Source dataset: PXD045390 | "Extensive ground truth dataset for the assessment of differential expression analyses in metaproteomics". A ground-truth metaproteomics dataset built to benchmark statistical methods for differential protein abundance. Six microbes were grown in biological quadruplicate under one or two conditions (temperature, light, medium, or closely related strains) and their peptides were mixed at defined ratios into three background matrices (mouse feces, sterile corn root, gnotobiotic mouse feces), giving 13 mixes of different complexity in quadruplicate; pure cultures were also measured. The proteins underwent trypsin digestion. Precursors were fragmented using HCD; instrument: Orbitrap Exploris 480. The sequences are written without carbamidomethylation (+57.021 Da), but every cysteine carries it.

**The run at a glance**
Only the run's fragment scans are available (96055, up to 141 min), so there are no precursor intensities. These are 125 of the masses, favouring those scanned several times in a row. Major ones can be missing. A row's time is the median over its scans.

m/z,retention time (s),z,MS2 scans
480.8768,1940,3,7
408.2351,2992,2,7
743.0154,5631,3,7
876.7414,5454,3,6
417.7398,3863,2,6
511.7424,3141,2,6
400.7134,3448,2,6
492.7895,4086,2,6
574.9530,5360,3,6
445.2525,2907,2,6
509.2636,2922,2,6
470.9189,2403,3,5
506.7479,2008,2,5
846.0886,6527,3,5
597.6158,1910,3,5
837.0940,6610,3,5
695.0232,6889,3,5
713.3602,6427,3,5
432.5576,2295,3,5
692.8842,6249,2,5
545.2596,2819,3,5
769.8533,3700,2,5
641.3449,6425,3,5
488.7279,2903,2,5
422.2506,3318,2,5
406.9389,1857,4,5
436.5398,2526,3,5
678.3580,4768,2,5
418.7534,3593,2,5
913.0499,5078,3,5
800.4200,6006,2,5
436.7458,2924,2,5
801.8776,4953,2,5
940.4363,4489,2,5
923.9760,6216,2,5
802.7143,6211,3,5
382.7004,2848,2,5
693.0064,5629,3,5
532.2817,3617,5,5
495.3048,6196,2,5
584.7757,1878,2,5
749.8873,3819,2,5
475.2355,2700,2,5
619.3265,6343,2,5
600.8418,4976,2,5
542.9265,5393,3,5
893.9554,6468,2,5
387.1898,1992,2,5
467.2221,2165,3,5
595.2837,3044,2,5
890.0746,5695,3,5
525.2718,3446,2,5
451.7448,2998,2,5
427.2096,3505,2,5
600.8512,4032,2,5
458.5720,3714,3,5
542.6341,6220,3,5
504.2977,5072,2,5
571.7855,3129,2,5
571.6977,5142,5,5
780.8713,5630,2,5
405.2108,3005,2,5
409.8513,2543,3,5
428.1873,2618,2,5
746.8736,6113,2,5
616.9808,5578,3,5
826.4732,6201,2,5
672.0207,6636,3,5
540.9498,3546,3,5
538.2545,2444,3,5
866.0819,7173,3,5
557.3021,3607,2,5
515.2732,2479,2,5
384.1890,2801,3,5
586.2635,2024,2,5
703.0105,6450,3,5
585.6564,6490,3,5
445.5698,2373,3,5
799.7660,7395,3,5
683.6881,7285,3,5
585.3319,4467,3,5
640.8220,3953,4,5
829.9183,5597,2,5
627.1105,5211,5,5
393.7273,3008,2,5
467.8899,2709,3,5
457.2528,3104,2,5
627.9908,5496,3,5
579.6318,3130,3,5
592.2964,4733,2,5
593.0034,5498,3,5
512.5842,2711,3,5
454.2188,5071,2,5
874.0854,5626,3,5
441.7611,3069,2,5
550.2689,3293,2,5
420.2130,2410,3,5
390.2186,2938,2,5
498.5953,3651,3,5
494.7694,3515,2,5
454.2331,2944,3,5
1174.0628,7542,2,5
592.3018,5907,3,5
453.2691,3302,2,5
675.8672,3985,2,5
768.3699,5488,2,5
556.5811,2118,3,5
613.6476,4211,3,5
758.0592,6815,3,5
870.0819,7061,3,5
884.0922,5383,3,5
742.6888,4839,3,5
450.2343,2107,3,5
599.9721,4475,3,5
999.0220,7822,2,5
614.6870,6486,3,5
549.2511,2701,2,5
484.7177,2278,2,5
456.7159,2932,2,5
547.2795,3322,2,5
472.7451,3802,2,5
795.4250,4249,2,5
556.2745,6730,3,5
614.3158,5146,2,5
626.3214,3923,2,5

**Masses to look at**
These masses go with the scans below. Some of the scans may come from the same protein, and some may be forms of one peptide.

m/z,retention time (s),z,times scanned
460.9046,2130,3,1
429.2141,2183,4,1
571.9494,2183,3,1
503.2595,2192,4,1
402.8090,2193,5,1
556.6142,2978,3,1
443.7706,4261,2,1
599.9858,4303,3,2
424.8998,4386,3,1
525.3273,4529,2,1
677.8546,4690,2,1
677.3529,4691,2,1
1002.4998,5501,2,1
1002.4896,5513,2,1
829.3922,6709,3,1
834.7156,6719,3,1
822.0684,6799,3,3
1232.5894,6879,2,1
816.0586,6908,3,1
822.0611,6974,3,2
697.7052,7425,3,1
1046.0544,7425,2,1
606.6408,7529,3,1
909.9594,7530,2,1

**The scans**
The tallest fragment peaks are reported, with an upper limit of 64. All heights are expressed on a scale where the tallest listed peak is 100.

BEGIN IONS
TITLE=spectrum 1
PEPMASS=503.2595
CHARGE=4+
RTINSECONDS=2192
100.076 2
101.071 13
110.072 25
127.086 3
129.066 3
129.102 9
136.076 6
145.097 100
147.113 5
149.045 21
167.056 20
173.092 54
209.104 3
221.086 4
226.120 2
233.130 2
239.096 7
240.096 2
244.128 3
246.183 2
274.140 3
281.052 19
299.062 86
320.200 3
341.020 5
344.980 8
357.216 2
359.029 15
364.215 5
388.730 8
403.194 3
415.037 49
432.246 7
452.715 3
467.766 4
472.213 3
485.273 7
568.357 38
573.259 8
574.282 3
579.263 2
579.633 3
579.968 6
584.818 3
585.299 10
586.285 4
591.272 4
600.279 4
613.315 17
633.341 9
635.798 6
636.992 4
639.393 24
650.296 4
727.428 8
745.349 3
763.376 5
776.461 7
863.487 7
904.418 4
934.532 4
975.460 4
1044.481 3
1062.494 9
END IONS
Marked peaks: 147.113 is y1; 568.357 is y5; 639.393 is y6; 320.200 is y6++; 776.461 is y7; 388.730 is y7++; 863.487 is y8; 432.246 is y8++; 934.532 is y9; 467.766 is y9++; 584.818 is y11++; 633.341 is y12++; 579.633 is y16+++; 613.315 is y17+++; 636.992 is y18+++; 173.092 is b2; 274.140 is b3; 745.349 is b7; 129.102 is y1-H2O; 145.097 is a2; 209.104 is int(HA); 226.120 is int(ATA-H2O); 244.128 is int(ATA); 472.213 is int(AERD); 110.072 is imm H; 136.076 is imm Y
Peptide call: TATAERDPYAASHAPRPAK
Match confidence: 0.99
From: Peptidoglycan binding protein (RL0588, Q1MLS2, Rhizobium johnstonii)

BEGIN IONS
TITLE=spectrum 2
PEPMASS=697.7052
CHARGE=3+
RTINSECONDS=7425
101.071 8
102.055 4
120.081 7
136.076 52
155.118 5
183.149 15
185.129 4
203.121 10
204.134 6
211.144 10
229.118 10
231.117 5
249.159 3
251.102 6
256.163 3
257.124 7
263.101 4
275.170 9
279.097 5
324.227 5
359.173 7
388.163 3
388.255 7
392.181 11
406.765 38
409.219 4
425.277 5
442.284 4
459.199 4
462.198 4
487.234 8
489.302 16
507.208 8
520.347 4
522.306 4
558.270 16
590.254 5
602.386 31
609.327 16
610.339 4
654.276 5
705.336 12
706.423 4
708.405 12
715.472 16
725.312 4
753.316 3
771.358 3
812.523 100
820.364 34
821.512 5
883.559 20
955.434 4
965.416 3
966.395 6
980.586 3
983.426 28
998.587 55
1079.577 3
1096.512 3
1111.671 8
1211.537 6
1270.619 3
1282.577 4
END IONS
Marked peaks: 409.219 is y3; 522.306 is y4; 708.405 is y6; 1079.577 is y9; 185.129 is b2; 256.163 is b3; 1270.619 is b12; 101.071 is imm Q; 102.055 is imm E; 136.076 is imm Y
Peptide call: LAALDTEGLQEELVSLAYR
Match confidence: 0.90
From: Peptidoglycan binding protein (RL0588, Q1MLS2, Rhizobium johnstonii)
Probable second peptide in the scan: VMQQAFDYLDAPILTIAGK (3+), giving 204.134 is y2; 231.117 is b2; 275.170 is y3; 359.173 is b3; 388.255 is y4; 487.234 is b4; 489.302 is y5; 558.270 is b5; 602.386 is y6; 705.336 is b6; 715.472 is y7; 812.523 is y8; 820.364 is b7; 883.559 is y9; 983.426 is b8; 998.587 is y10; 1096.512 is b9; 1111.671 is y11; 1211.537 is b10; 1282.577 is b11

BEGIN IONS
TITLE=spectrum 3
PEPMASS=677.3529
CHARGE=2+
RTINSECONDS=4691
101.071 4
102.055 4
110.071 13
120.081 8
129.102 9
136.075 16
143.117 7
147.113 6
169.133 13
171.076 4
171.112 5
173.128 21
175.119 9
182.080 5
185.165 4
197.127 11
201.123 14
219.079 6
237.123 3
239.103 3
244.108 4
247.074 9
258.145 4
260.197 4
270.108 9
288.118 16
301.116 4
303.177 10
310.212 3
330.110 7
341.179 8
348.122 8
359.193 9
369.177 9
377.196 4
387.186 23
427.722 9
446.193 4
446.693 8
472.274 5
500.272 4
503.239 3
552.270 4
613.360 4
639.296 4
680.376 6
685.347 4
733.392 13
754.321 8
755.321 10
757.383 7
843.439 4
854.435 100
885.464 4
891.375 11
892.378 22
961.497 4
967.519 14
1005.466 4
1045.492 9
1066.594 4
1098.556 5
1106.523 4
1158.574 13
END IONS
Marked peaks: 175.119 is y1; 303.177 is y2; 757.383 is y6; 854.435 is y7; 427.722 is y7++; 967.519 is y8; 1066.594 is y9; 288.118 is b3; 387.186 is b4; 500.272 is b5; 270.108 is b3-H2O; 369.177 is b4-H2O; 102.055 is a1; 359.193 is a4; 472.274 is a5; 258.145 is int(SAV); 310.212 is int(VIP); 101.071 is imm Q
Peptide call: ESAVIPPELDQR
Match confidence: 0.99
From: Peptidoglycan binding protein (RL0588, Q1MLS2, Rhizobium johnstonii)
Probable second peptide in the scan: DMTIHDFDMAR (2+), giving 247.074 is b2; 348.122 is b3; 377.196 is y3; 754.321 is y6; 891.375 is y7

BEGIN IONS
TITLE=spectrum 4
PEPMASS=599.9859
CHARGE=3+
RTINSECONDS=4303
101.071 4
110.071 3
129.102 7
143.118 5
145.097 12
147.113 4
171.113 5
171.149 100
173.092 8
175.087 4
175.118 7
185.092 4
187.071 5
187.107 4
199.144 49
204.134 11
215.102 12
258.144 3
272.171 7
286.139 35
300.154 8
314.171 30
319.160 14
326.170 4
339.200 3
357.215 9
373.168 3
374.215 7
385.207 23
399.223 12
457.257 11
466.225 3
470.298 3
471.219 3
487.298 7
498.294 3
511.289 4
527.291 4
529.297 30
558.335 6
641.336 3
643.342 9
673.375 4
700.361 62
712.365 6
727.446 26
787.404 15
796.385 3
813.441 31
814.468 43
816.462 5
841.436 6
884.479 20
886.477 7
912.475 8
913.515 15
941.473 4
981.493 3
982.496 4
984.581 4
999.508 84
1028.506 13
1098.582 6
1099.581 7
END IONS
Marked peaks: 175.118 is y1; 374.215 is y3; 487.298 is y4; 558.335 is y5; 787.404 is y7; 886.477 is y8; 357.215 is b3; 841.436 is b8; 912.475 is b9; 385.207 is y7-H2O++; 712.365 is y14-H2O++; 339.200 is b3-H2O; 813.441 is a8; 884.479 is a9; 101.071 is imm Q
Peptide call: KIDALENGAVNDALAQR
Match confidence: 0.90
From: Peptidoglycan binding protein (RL0588, Q1MLS2, Rhizobium johnstonii)
Probable second peptide in the scan: TASGATFVFDGK (2+), giving 147.113 is y1; 173.092 is b2; 204.134 is y2; 319.160 is y3; 466.225 is y4; 941.473 is y9; 1028.506 is y10

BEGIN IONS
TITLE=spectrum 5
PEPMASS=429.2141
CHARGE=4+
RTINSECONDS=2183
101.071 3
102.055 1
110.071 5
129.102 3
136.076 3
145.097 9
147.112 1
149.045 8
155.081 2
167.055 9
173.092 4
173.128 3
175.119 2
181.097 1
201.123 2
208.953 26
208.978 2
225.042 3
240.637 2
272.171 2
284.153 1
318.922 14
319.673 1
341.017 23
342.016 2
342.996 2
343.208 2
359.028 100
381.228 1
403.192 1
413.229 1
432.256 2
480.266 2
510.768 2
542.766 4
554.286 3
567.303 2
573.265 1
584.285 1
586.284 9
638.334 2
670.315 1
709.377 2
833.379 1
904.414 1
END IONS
Against scan 1, the neutral mass is about 296.18 Da lighter. The peaks in common include scan 1's b2. Moved by the same mass, divided by the ion's charge: that scan's y5 to 272.171 (y2 here), y6 to 343.208 (y3 here), y7++ to 240.637 (y4++ here), y8 to 567.303 (y5 here), y8++ to 284.153 (y5++ here).
Marked peaks: 175.119 is y1; 272.171 is y2; 343.208 is y3; 480.266 is y4; 240.637 is y4++; 567.303 is y5; 284.153 is y5++; 638.334 is y6; 319.673 is y6++; 709.377 is y7; 542.766 is y10++; 173.092 is b2; 155.081 is b2-H2O; 145.097 is a2; 102.055 is imm E; 110.071 is imm H; 136.076 is imm Y
Peptide call: TATAERDPYAASHAPR
Match confidence: 0.99
From: Peptidoglycan binding protein (RL0588, Q1MLS2, Rhizobium johnstonii)

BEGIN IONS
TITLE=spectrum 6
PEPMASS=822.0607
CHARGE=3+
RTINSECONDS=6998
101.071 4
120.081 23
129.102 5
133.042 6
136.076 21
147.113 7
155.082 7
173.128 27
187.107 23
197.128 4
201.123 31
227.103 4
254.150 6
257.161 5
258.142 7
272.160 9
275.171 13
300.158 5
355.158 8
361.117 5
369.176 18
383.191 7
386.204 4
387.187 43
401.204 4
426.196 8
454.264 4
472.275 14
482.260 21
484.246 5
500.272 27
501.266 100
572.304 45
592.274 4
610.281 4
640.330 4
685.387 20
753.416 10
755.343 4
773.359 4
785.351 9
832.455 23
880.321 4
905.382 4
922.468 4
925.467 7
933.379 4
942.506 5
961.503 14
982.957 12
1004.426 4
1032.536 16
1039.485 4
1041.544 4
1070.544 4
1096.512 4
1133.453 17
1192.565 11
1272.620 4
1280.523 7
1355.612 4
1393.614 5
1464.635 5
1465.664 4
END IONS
Marked peaks: 147.113 is y1; 275.171 is y2; 501.266 is y4; 572.304 is y5; 685.387 is y6; 832.455 is y7; 961.503 is y8; 1032.536 is y9; 1192.565 is y10; 982.957 is y18++; 201.123 is b2; 272.160 is b3; 387.187 is b4; 500.272 is b5; 753.416 is b8; 925.467 is b10; 1272.620 is b13; 129.102 is y1-H2O; 257.161 is y2-H2O; 258.142 is y2-NH3; 386.204 is y3-H2O; 254.150 is b3-H2O; 369.176 is b4-H2O; 482.260 is b5-H2O; 173.128 is a2; 472.275 is a5; 155.082 is int(PG); 227.103 is int(PE); 300.158 is int(ADI); 355.158 is int(PEQ); 361.117 is int(CAE); 383.191 is int(DIPG); 426.196 is int(APEQ); 101.071 is imm Q; 120.081 is imm F; 133.042 is imm C(cam); 136.076 is imm Y
Peptide call: TVADIPGVDGPSYCAEFLAPEQK
Match confidence: 0.99
From: Lipoprotein (B5P46_08120, A0A4V1P2U4, Rhizobium leguminosarum)

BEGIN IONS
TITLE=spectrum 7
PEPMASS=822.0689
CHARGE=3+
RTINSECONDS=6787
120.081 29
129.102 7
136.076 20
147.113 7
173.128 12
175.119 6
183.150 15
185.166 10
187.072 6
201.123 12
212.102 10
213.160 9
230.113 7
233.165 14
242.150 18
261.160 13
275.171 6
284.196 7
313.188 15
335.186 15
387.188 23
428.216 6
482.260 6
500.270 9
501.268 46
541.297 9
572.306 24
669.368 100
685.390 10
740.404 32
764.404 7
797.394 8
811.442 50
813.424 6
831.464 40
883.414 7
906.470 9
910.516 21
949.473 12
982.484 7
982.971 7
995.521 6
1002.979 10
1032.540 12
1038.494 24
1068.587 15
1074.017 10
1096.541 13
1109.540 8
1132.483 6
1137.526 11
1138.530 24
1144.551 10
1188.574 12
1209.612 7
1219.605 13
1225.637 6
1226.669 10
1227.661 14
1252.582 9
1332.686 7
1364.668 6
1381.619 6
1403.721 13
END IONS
Marked peaks: 147.113 is y1; 275.171 is y2; 501.268 is y4; 572.306 is y5; 685.390 is y6; 1032.540 is y9; 201.123 is b2; 387.188 is b4; 500.270 is b5; 129.102 is y1-H2O; 482.260 is b5-H2O; 906.470 is b10-H2O; 173.128 is a2; 120.081 is imm F; 136.076 is imm Y
Peptide call: TVADIPGVNGPSYCAEFLAPEQK as its M+1 isotope
Match confidence: 0.90
From: Lipoprotein (RL1109, Q1MKA0, Rhizobium johnstonii)
Probable second peptide in the scan: LQAIDSWPPYDIVK (2+), giving 242.150 is b2; 313.188 is b3; 541.297 is b5; 831.464 is y7; 1219.605 is y10; 1332.686 is y11; 1403.721 is y12

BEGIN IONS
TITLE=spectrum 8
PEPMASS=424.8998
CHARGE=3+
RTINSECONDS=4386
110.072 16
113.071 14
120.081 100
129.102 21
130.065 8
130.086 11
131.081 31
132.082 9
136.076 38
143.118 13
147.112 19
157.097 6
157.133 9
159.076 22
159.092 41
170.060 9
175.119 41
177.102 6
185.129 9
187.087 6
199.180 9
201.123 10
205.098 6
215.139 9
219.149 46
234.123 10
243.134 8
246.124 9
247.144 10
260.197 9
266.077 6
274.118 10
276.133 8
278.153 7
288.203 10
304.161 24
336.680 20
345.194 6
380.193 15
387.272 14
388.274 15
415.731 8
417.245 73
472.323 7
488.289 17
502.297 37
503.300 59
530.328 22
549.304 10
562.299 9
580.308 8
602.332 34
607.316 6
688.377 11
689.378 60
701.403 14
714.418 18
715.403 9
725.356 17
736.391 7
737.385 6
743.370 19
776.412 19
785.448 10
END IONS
Marked peaks: 175.119 is y1; 304.161 is y2; 417.245 is y3; 530.328 is y4; 243.134 is b2; 380.193 is b3; 247.144 is b4++; 580.308 is b5; 743.370 is b6; 562.299 is b5-H2O; 725.356 is b6-H2O; 215.139 is a2; 110.072 is imm H; 136.076 is imm Y
Peptide call: LEHLSYLLER
Match confidence: 0.90
From: Peptidoglycan binding protein (RL0588, Q1MLS2, Rhizobium johnstonii)

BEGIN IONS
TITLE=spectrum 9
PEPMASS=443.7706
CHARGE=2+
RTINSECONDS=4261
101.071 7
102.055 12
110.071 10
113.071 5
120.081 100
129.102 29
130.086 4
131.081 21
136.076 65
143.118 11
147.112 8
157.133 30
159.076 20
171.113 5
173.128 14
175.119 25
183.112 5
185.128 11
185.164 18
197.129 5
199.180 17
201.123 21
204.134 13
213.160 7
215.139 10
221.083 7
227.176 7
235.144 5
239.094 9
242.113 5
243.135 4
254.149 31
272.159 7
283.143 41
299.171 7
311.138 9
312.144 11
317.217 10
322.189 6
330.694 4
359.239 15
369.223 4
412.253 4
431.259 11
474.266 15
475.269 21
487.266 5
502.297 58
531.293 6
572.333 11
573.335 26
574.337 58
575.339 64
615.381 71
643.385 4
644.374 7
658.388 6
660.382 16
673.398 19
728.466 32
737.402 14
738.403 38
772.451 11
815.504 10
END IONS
Marked peaks: 147.112 is y1; 204.134 is y2; 317.217 is y3; 431.259 is y4; 502.297 is y5; 615.381 is y6; 728.466 is y7; 159.076 is b2; 272.159 is b3; 129.102 is y1-H2O; 130.086 is y1-NH3; 254.149 is b3-H2O; 131.081 is a2; 299.171 is int(LAN); 412.253 is int(LLAN)
Peptide call: ASLLANLGK
Match confidence: 0.99
From: Peptidoglycan binding protein (RL0588, Q1MLS2, Rhizobium johnstonii)

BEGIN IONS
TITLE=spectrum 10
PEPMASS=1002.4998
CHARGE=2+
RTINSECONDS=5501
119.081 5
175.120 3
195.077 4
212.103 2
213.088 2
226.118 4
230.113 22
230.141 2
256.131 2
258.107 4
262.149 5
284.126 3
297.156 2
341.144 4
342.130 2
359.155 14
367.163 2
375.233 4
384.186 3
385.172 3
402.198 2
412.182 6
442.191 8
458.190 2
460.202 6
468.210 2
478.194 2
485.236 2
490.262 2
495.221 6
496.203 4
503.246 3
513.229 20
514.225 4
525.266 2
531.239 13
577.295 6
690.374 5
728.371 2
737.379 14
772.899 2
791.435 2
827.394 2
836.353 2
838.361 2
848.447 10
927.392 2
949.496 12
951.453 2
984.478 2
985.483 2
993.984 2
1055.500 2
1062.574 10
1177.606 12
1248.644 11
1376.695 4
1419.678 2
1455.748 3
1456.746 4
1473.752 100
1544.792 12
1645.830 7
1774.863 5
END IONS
Marked peaks: 175.120 is y1; 262.149 is y2; 375.233 is y3; 490.262 is y4; 577.295 is y5; 690.374 is y6; 791.435 is y7; 848.447 is y8; 949.496 is y9; 1062.574 is y10; 1177.606 is y11; 1248.644 is y12; 1376.695 is y13; 1473.752 is y14; 737.379 is y14++; 1544.792 is y15; 772.899 is y15++; 1645.830 is y16; 1774.863 is y17; 230.113 is b2; 359.155 is b3; 460.202 is b4; 531.239 is b5; 827.394 is b8; 1055.500 is b10; 1455.748 is y14-H2O; 1456.746 is y14-NH3; 728.371 is y14-H2O++; 212.103 is b2-H2O; 213.088 is b2-NH3; 341.144 is b3-H2O; 342.130 is b3-NH3; 442.191 is b4-H2O; 513.229 is b5-H2O; 503.246 is a5; 993.984 is precursor-NH3++; 226.118 is int(PQ); 258.107 is int(QE); 297.156 is int(APQ); 412.182 is int(PQAD); 525.266 is int(PQADL)
Peptide call: TQETAPQADLTGTLSDISR
Match confidence: 0.99
From: Peptidoglycan binding protein (RL0588, Q1MLS2, Rhizobium johnstonii)

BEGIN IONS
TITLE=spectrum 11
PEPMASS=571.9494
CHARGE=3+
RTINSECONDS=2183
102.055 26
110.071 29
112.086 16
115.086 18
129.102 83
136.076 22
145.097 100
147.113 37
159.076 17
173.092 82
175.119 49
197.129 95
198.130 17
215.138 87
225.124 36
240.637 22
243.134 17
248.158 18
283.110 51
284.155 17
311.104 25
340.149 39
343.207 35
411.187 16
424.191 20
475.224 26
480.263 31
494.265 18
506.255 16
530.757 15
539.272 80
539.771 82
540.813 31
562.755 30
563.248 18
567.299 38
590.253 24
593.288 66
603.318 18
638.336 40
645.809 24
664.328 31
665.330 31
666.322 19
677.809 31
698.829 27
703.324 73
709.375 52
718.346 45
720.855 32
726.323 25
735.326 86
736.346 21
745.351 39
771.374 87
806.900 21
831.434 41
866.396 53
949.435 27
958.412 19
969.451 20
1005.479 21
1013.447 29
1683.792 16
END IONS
The same neutral mass as scan 5, at another charge and at about the same time. Recurring here: scan 5's y1, y3, y4, y4++, y5, y5++, y6 and y7.
Marked peaks: 175.119 is y1; 343.207 is y3; 480.263 is y4; 240.637 is y4++; 567.299 is y5; 284.155 is y5++; 638.336 is y6; 709.375 is y7; 720.855 is y13++; 771.374 is y14++; 806.900 is y15++; 173.092 is b2; 745.351 is b7; 1005.479 is b9; 677.809 is b13-NH3++; 145.097 is a2; 102.055 is imm E; 110.071 is imm H; 112.086 is imm R-NH3; 136.076 is imm Y
Peptide call: TATAERDPYAASHAPR
Match confidence: 0.99
From: Peptidoglycan binding protein (RL0588, Q1MLS2, Rhizobium johnstonii)

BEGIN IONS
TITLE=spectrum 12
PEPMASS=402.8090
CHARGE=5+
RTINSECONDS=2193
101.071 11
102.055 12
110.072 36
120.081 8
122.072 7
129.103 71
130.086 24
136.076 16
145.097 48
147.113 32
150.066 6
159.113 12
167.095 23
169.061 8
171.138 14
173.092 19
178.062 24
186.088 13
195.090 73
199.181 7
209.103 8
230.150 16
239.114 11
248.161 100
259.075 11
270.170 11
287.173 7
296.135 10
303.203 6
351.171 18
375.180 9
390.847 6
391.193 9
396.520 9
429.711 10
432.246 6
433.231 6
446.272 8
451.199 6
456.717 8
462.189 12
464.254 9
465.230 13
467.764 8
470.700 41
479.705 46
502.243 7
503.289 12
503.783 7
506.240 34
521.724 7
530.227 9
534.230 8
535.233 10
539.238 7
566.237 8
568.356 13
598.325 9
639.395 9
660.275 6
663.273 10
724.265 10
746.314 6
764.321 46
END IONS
Same neutral mass as scan 1, at another charge and at about the same time. Shared peaks include scan 1's b2, y1, y5, y6, y8++ and y9++.
Marked peaks: 147.113 is y1; 568.356 is y5; 639.395 is y6; 432.246 is y8++; 467.764 is y9++; 503.289 is y10++; 173.092 is b2; 129.103 is y1-H2O; 130.086 is y1-NH3; 145.097 is a2; 296.135 is int(ASH); 102.055 is imm E; 110.072 is imm H; 136.076 is imm Y
Peptide call: TATAERDPYAASHAPRPAK
Match confidence: 0.90
From: Peptidoglycan binding protein (RL0588, Q1MLS2, Rhizobium johnstonii)

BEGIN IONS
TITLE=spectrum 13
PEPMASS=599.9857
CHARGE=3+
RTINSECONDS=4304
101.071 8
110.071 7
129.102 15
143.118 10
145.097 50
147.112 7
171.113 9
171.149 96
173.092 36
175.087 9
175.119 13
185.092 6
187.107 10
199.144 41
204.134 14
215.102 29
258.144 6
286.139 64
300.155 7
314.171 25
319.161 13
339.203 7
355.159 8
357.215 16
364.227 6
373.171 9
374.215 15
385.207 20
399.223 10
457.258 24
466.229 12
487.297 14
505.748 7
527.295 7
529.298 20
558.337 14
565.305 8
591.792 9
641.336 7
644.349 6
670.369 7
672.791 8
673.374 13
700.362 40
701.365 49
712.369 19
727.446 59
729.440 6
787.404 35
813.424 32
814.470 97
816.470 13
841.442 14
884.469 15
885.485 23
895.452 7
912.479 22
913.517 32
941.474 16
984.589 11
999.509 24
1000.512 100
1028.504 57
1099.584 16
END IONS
The same precursor as scan 4 and at about the same time. Recurring here: that scan's b3, b8, b9, y1, y3, y4, y5 and y7.
Marked peaks: 175.119 is y1; 374.215 is y3; 487.297 is y4; 558.337 is y5; 787.404 is y7; 357.215 is b3; 670.369 is b6; 841.442 is b8; 912.479 is b9; 385.207 is y7-H2O++; 712.369 is y14-H2O++; 339.203 is b3-H2O; 895.452 is b9-NH3; 101.071 is imm Q
Peptide call: KIDALENGAVNDALAQR
Match confidence: 0.99
From: Peptidoglycan binding protein (RL0588, Q1MLS2, Rhizobium johnstonii)
Probable second peptide in the scan: TASGATFVFDGK (2+), giving 147.112 is y1; 173.092 is b2; 204.134 is y2; 319.161 is y3; 466.229 is y4; 941.474 is y9; 1028.504 is y10

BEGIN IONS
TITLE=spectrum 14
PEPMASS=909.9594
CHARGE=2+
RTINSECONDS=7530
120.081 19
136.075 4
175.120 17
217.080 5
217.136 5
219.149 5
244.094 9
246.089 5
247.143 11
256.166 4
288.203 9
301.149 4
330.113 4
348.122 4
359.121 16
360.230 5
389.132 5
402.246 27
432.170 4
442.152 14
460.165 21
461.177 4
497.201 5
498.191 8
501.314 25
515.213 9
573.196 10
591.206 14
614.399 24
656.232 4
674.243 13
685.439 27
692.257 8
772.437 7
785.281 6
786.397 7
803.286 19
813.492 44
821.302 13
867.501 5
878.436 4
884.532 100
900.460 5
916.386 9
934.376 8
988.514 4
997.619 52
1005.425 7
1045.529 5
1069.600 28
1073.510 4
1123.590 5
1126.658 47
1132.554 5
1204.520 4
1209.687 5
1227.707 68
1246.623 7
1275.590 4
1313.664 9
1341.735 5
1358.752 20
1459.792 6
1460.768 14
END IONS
Marked peaks: 175.120 is y1; 288.203 is y2; 402.246 is y3; 501.314 is y4; 614.399 is y5; 685.439 is y6; 813.492 is y7; 884.532 is y8; 997.619 is y9; 1126.658 is y10; 1227.707 is y11; 1358.752 is y12; 1459.792 is y13; 244.094 is b3; 359.121 is b4; 460.165 is b5; 591.206 is b6; 692.257 is b7; 821.302 is b8; 934.376 is b9; 1005.425 is b10; 1204.520 is b12; 867.501 is y8-NH3; 1209.687 is y11-H2O; 1341.735 is y12-NH3; 442.152 is b5-H2O; 573.196 is b6-H2O; 674.243 is b7-H2O; 803.286 is b8-H2O; 916.386 is b9-H2O; 432.170 is a5; 900.460 is precursor-H2O++; 217.080 is int(DT); 330.113 is int(DTM-H2O); 348.122 is int(DTM); 389.132 is int(GDDT)
Peptide call: AGDDTMTEIAQALVNLR as its M+1 isotope
Match confidence: 0.99
From: Peptidoglycan binding protein (RL0588, Q1MLS2, Rhizobium johnstonii)

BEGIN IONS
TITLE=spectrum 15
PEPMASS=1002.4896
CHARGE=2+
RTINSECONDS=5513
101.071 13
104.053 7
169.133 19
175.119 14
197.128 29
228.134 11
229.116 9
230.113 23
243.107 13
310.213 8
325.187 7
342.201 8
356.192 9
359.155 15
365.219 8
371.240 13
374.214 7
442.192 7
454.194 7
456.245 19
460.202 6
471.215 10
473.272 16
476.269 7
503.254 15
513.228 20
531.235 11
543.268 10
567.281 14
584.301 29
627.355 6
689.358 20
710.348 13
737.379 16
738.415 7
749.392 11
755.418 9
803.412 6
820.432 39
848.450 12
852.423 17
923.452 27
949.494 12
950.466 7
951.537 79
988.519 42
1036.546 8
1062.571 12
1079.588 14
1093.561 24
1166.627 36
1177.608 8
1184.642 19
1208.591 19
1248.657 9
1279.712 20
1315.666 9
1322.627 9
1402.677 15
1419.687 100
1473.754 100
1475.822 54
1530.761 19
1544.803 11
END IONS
Same precursor as scan 10 and at about the same time. Shared peaks include that scan's y1, y8, y9, y10, y11, y14, y14++ and y15.
Marked peaks: 175.119 is y1; 848.450 is y8; 949.494 is y9; 1062.571 is y10; 1177.608 is y11; 1473.754 is y14; 737.379 is y14++; 1544.803 is y15; 230.113 is b2; 359.155 is b3; 460.202 is b4; 531.235 is b5; 442.192 is b4-H2O; 513.228 is b5-H2O; 101.071 is imm Q
Peptide call: TQETAPQADLTGTLSDISR
Match confidence: 0.90
From: Peptidoglycan binding protein (RL0588, Q1MLS2, Rhizobium johnstonii)

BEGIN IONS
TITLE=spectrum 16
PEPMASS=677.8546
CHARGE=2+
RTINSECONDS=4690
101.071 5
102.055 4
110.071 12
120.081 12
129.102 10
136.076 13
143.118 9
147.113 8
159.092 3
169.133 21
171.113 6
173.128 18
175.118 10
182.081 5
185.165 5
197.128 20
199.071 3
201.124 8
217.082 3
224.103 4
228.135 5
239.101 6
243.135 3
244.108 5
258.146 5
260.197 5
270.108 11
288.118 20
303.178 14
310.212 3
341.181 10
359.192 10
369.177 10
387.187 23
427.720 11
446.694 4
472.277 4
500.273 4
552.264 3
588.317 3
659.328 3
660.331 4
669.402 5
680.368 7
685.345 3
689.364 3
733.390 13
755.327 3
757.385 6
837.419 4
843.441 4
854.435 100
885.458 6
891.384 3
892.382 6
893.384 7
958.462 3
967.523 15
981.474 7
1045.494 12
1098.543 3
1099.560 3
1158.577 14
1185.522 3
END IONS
Marked peaks: 175.118 is y1; 303.178 is y2; 660.331 is y5; 757.385 is y6; 854.435 is y7; 427.720 is y7++; 967.523 is y8; 217.082 is b2; 288.118 is b3; 387.187 is b4; 500.273 is b5; 199.071 is b2-H2O; 270.108 is b3-H2O; 369.177 is b4-H2O; 102.055 is a1; 359.192 is a4; 472.277 is a5; 143.118 is int(AV-CO); 171.113 is int(AV); 243.135 is int(EL); 258.146 is int(SAV); 310.212 is int(VIP); 552.264 is int(PPELD); 101.071 is imm Q
Peptide call: ESAVIPPELDQR as its M+1 isotope
Match confidence: 0.99
From: Peptidoglycan binding protein (RL0588, Q1MLS2, Rhizobium johnstonii)

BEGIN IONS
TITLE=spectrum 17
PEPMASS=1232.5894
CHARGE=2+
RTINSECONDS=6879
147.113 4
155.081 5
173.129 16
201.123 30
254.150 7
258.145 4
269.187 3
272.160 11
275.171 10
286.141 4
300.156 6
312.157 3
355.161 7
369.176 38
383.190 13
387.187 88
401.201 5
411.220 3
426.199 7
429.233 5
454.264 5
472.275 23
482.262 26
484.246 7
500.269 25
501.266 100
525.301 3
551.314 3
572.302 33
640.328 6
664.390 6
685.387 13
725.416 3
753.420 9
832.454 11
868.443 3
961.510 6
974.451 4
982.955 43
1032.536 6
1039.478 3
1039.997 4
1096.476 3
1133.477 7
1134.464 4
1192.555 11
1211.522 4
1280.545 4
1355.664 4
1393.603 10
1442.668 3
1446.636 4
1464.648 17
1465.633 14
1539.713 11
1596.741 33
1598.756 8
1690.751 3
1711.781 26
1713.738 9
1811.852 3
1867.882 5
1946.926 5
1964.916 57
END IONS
The same neutral mass as scan 6, at another charge, but 2 min earlier. The peaks in common include scan 6's y2, y4, y5, y6, y7, y9, y10 and y18++.
Marked peaks: 147.113 is y1; 275.171 is y2; 501.266 is y4; 572.302 is y5; 685.387 is y6; 832.454 is y7; 1032.536 is y9; 1192.555 is y10; 1442.668 is y12; 1539.713 is y13; 1596.741 is y14; 1711.781 is y15; 1964.916 is y18; 982.955 is y18++; 201.123 is b2; 272.160 is b3; 387.187 is b4; 500.269 is b5; 753.420 is b8; 868.443 is b9; 258.145 is y2-NH3; 484.246 is y4-NH3; 974.451 is y18-NH3++; 254.150 is b3-H2O; 369.176 is b4-H2O; 482.262 is b5-H2O; 173.129 is a2; 472.275 is a5; 725.416 is a8; 155.081 is int(PG); 286.141 is int(VAD); 300.156 is int(ADI); 355.161 is int(PEQ); 383.190 is int(DIPG); 411.220 is int(LAPE); 426.199 is int(APEQ)
Peptide call: TVADIPGVDGPSYCAEFLAPEQK
Match confidence: 0.99
From: Lipoprotein (B5P46_08120, A0A4V1P2U4, Rhizobium leguminosarum)

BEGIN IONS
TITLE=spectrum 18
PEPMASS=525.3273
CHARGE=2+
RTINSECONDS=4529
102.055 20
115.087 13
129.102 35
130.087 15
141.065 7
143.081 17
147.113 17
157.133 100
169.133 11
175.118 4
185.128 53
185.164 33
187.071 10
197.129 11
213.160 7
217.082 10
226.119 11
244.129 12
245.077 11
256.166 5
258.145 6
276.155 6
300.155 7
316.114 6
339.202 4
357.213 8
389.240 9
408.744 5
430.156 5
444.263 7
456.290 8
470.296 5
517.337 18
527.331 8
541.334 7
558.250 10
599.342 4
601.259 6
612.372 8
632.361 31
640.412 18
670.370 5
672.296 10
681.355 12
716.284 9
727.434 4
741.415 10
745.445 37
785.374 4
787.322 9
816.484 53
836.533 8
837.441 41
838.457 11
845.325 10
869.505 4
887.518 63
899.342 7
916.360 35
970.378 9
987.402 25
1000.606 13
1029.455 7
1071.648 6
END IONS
Marked peaks: 175.118 is y1; 456.290 is y4; 527.331 is y5; 640.412 is y6; 836.533 is y8; 143.081 is b2; 115.087 is a2
Peptide call: AAAPVLAPALR
Match confidence: 0.90
From: Peptidoglycan binding protein (RL0588, Q1MLS2, Rhizobium johnstonii)
Probable second peptide in the scan: LADENKNDEALAALDKLEK (4+), giving 147.113 is y1; 185.128 is b2; 276.155 is y2; 300.155 is b3; 389.240 is y3; 632.361 is y5; 745.445 is y6; 785.374 is b7; 816.484 is y7; 887.518 is y8; 1000.606 is y9

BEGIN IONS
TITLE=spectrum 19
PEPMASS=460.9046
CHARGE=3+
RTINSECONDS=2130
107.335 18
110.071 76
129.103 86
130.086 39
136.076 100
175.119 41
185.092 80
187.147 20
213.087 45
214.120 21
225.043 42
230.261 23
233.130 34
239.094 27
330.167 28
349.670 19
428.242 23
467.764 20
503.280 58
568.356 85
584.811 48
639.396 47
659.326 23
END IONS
Against scan 12, this peptide measures about 629.32 Da lighter. Shared peaks include that scan's y5, y6, y9++ and y10++.
Marked peaks: 568.356 is y5; 639.396 is y6; 467.764 is y9++; 503.280 is y10++; 584.811 is y11++; 213.087 is b2; 129.103 is y1-H2O; 130.086 is y1-NH3; 185.092 is a2; 110.071 is imm H; 136.076 is imm Y
Peptide call: DPYAASHAPRPAK
Match confidence: 0.90
From: Peptidoglycan binding protein (RL0588, Q1MLS2, Rhizobium johnstonii)

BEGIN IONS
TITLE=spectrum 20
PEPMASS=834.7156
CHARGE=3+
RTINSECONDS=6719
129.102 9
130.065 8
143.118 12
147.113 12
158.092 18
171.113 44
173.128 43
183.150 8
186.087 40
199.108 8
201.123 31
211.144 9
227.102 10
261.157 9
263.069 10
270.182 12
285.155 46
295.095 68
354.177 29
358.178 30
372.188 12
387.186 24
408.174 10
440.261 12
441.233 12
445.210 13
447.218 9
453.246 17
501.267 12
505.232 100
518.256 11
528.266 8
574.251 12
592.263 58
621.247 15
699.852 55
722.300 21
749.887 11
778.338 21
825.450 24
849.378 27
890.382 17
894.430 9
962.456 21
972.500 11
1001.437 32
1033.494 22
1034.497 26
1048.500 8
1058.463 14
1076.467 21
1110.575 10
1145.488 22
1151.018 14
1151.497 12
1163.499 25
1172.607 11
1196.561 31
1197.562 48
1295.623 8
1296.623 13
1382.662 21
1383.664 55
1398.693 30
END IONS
Marked peaks: -
Peptide call: unknown

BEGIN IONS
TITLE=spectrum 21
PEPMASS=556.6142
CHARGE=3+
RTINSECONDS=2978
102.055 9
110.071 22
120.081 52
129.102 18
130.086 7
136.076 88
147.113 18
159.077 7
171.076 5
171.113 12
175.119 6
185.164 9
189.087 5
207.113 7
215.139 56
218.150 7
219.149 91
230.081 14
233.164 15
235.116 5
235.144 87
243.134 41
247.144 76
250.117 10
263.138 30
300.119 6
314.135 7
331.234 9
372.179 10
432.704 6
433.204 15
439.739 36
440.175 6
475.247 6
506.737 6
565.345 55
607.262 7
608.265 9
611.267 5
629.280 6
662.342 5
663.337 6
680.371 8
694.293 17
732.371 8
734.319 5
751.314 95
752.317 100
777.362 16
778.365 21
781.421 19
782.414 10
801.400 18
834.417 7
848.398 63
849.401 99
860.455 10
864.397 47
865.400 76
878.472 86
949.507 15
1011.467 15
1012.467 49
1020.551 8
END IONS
Marked peaks: 147.113 is y1; 331.234 is y3; 565.345 is y5; 680.371 is y6; 781.421 is y7; 878.472 is y8; 439.739 is y8++; 949.507 is y9; 1020.551 is y10; 243.134 is b2; 372.179 is b3; 129.102 is y1-H2O; 130.086 is y1-NH3; 860.455 is y8-H2O; 629.280 is b6-H2O; 215.139 is a2; 314.135 is int(PTD); 102.055 is imm E; 110.071 is imm H
Peptide call: LEESTSAAPTDPHALK as its M+1 isotope
Match confidence: 0.99
From: Peptidoglycan binding protein (RL0588, Q1MLS2, Rhizobium johnstonii)

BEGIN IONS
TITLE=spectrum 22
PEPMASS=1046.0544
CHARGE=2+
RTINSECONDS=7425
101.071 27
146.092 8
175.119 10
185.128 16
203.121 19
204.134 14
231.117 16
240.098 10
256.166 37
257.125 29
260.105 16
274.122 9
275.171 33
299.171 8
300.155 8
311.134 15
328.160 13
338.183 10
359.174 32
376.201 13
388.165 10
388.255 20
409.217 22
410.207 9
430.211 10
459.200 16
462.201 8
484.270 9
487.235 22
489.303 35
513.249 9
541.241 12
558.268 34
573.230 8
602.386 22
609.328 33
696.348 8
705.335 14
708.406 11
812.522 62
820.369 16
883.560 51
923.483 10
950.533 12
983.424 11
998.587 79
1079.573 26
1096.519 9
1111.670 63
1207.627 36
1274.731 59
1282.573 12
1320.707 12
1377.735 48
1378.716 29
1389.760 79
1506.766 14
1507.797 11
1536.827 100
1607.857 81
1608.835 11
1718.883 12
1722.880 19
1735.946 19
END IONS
The same neutral mass as scan 2, at another charge and at about the same time. The peaks in common include scan 2's b2, b3, y3, y6 and y9.
Marked peaks: 175.119 is y1; 338.183 is y2; 409.217 is y3; 609.328 is y5; 708.406 is y6; 950.533 is y8; 1079.573 is y9; 1207.627 is y10; 1320.707 is y11; 1377.735 is y12; 1506.766 is y13; 1607.857 is y14; 1722.880 is y15; 185.128 is b2; 256.166 is b3; 484.270 is b5; 696.348 is b7-H2O; 299.171 is int(GLQ); 300.155 is int(ALD); 101.071 is imm Q
Peptide call: LAALDTEGLQEELVSLAYR
Match confidence: 0.99
From: Peptidoglycan binding protein (RL0588, Q1MLS2, Rhizobium johnstonii)

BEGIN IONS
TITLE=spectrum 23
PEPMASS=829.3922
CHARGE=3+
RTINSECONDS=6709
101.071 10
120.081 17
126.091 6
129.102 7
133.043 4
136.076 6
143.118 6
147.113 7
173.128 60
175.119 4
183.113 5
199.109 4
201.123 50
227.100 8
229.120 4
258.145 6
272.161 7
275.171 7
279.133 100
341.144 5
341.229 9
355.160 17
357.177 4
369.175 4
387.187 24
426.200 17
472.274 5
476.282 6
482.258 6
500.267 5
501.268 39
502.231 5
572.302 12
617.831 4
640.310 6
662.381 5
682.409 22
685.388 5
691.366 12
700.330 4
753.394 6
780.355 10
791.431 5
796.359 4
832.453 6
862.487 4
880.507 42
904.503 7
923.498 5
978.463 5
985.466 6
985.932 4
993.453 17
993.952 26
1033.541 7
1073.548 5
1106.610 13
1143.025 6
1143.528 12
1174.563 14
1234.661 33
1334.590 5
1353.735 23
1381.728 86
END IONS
Marked peaks: 147.113 is y1; 275.171 is y2; 501.268 is y4; 572.302 is y5; 685.388 is y6; 832.453 is y7; 993.952 is y18++; 1143.528 is y21++; 201.123 is b2; 272.161 is b3; 387.187 is b4; 500.267 is b5; 129.102 is y1-H2O; 258.145 is y2-NH3; 1174.563 is y10-H2O; 183.113 is b2-H2O; 369.175 is b4-H2O; 482.258 is b5-H2O; 173.128 is a2; 472.274 is a5; 355.160 is int(PEQ); 426.200 is int(APEQ); 101.071 is imm Q; 120.081 is imm F; 133.043 is imm C(cam); 136.076 is imm Y
Peptide call: TVADIPGVDGPSYCAEFLAPEQK + a sodium ion in place of a proton (+21.982 Da) (site open)
Match confidence: 0.40
Close rivals: other 0.60
From: Lipoprotein (B5P46_08120, A0A4V1P2U4, Rhizobium leguminosarum), if the peptide is right

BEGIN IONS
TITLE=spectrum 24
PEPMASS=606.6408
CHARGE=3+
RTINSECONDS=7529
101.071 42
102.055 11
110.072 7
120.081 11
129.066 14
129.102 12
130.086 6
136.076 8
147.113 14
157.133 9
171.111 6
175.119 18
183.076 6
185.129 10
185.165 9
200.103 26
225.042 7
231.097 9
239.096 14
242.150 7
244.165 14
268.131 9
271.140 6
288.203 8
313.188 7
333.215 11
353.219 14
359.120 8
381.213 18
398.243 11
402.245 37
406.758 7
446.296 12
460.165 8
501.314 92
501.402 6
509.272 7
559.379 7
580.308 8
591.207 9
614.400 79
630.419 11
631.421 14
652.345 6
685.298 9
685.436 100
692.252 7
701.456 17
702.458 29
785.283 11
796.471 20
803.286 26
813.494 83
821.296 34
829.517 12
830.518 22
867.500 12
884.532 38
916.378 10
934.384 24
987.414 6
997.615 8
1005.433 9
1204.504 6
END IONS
Marked peaks: 175.119 is y1; 288.203 is y2; 402.245 is y3; 501.314 is y4; 614.400 is y5; 685.436 is y6; 813.494 is y7; 884.532 is y8; 997.615 is y9; 129.066 is b2; 359.120 is b4; 460.165 is b5; 591.207 is b6; 692.252 is b7; 821.296 is b8; 934.384 is b9; 1204.504 is b12; 796.471 is y7-NH3; 867.500 is y8-NH3; 803.286 is b8-H2O; 916.378 is b9-H2O; 987.414 is b10-H2O; 101.071 is a2; 157.133 is int(IA-CO); 185.129 is int(IA); 200.103 is int(AQ); 231.097 is int(TE); 271.140 is int(AQA); 313.188 is int(IAQ); 102.055 is imm E
Peptide call: AGDDTMTEIAQALVNLR
Match confidence: 0.99
From: Peptidoglycan binding protein (RL0588, Q1MLS2, Rhizobium johnstonii)

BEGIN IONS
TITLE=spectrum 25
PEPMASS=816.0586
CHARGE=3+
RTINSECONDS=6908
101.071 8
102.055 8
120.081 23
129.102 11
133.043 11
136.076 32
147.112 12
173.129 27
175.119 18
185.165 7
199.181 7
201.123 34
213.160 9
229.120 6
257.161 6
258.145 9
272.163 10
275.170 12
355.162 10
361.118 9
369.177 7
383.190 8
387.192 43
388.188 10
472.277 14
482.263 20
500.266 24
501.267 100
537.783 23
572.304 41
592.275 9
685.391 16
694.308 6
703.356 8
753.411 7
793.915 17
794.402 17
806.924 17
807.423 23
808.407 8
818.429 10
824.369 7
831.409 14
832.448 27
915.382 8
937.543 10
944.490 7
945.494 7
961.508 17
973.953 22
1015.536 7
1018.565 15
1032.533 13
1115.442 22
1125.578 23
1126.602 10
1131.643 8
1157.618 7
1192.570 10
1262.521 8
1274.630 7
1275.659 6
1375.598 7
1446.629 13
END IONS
Against scan 6, the neutral mass is about 18.01 Da lighter. Shared peaks include that scan's y2, y4, y5, y6, y7, y8, y9 and y10. Shifted by that mass, divided by the ion's charge: scan 6's y18++ to 973.953.
Marked peaks: 147.112 is y1; 275.170 is y2; 501.267 is y4; 572.304 is y5; 685.391 is y6; 832.448 is y7; 961.508 is y8; 1032.533 is y9; 1192.570 is y10; 973.953 is y18++; 201.123 is b2; 272.163 is b3; 387.192 is b4; 500.266 is b5; 753.411 is b8; 129.102 is y1-H2O; 257.161 is y2-H2O; 258.145 is y2-NH3; 944.490 is y8-NH3; 369.177 is b4-H2O; 482.263 is b5-H2O; 173.129 is a2; 472.277 is a5; 229.120 is int(DI); 355.162 is int(PEQ); 361.118 is int(CAE); 383.190 is int(DIPG); 101.071 is imm Q; 102.055 is imm E; 120.081 is imm F; 133.043 is imm C(cam); 136.076 is imm Y; 945.494 is y8-NH3 isotope
Peptide call: TVADIPGVD[Dehydrated]GPSYCAEFLAPEQK
Match confidence: 0.55
Close rivals: TVADIPGVDGPS[Dehydrated]YCAEFLAPEQK 0.30; other 0.15
Localization is not certain.
From: Lipoprotein (B5P46_08120, A0A4V1P2U4, Rhizobium leguminosarum)

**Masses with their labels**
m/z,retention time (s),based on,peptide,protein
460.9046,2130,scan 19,DPYAASHAPRPAK,Peptidoglycan binding protein (Q1MLS2)
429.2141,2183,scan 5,TATAERDPYAASHAPR,Peptidoglycan binding protein (Q1MLS2)
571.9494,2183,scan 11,TATAERDPYAASHAPR,Peptidoglycan binding protein (Q1MLS2)
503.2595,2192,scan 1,TATAERDPYAASHAPRPAK,Peptidoglycan binding protein (Q1MLS2)
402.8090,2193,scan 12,TATAERDPYAASHAPRPAK,Peptidoglycan binding protein (Q1MLS2)
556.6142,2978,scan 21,LEESTSAAPTDPHALK as its M+1 isotope,Peptidoglycan binding protein (Q1MLS2)
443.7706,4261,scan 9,ASLLANLGK,Peptidoglycan binding protein (Q1MLS2)
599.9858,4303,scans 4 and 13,KIDALENGAVNDALAQR,Peptidoglycan binding protein (Q1MLS2)
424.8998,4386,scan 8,LEHLSYLLER,Peptidoglycan binding protein (Q1MLS2)
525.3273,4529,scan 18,AAAPVLAPALR,Peptidoglycan binding protein (Q1MLS2)
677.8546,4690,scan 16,ESAVIPPELDQR as its M+1 isotope,Peptidoglycan binding protein (Q1MLS2)
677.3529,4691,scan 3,ESAVIPPELDQR,Peptidoglycan binding protein (Q1MLS2)
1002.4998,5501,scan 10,TQETAPQADLTGTLSDISR,Peptidoglycan binding protein (Q1MLS2)
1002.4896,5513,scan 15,TQETAPQADLTGTLSDISR,Peptidoglycan binding protein (Q1MLS2)
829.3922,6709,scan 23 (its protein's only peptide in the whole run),"TVADIPGVDGPSYCAEFLAPEQK plus a sodium ion in place of a proton (+21.982 Da), site not determined (only a guess)","Lipoprotein (A0A4V1P2U4), if the peptide is right (rests on one peptide)"
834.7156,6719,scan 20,unknown,-
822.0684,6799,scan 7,TVADIPGVNGPSYCAEFLAPEQK as its M+1 isotope,Lipoprotein (Q1MKA0)
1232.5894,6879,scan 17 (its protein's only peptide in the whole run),TVADIPGVDGPSYCAEFLAPEQK,Lipoprotein (A0A4V1P2U4) (rests on one peptide)
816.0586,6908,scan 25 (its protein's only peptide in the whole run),TVADIPGVD[Dehydrated]GPSYCAEFLAPEQK (site uncertain),Lipoprotein (A0A4V1P2U4) (rests on one peptide)
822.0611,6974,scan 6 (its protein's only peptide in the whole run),TVADIPGVDGPSYCAEFLAPEQK,Lipoprotein (A0A4V1P2U4) (rests on one peptide)
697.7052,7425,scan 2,LAALDTEGLQEELVSLAYR,Peptidoglycan binding protein (Q1MLS2)
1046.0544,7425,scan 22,LAALDTEGLQEELVSLAYR,Peptidoglycan binding protein (Q1MLS2)
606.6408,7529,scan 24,AGDDTMTEIAQALVNLR,Peptidoglycan binding protein (Q1MLS2)
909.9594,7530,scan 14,AGDDTMTEIAQALVNLR as its M+1 isotope,Peptidoglycan binding protein (Q1MLS2)

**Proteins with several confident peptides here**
- Scans 1, 2, 3, 4, 5, 8, 9, 10, 11, 12, 13, 14, 15, 16, 18, 19, 21, 22 and 24: 12 peptides of Peptidoglycan binding protein (RL0588, Q1MLS2, Rhizobium johnstonii). These scans cover residues 45-63, 106-133, 231-249, 385-430, 471-486, 504-515 and 706-714 of its 1267 residues.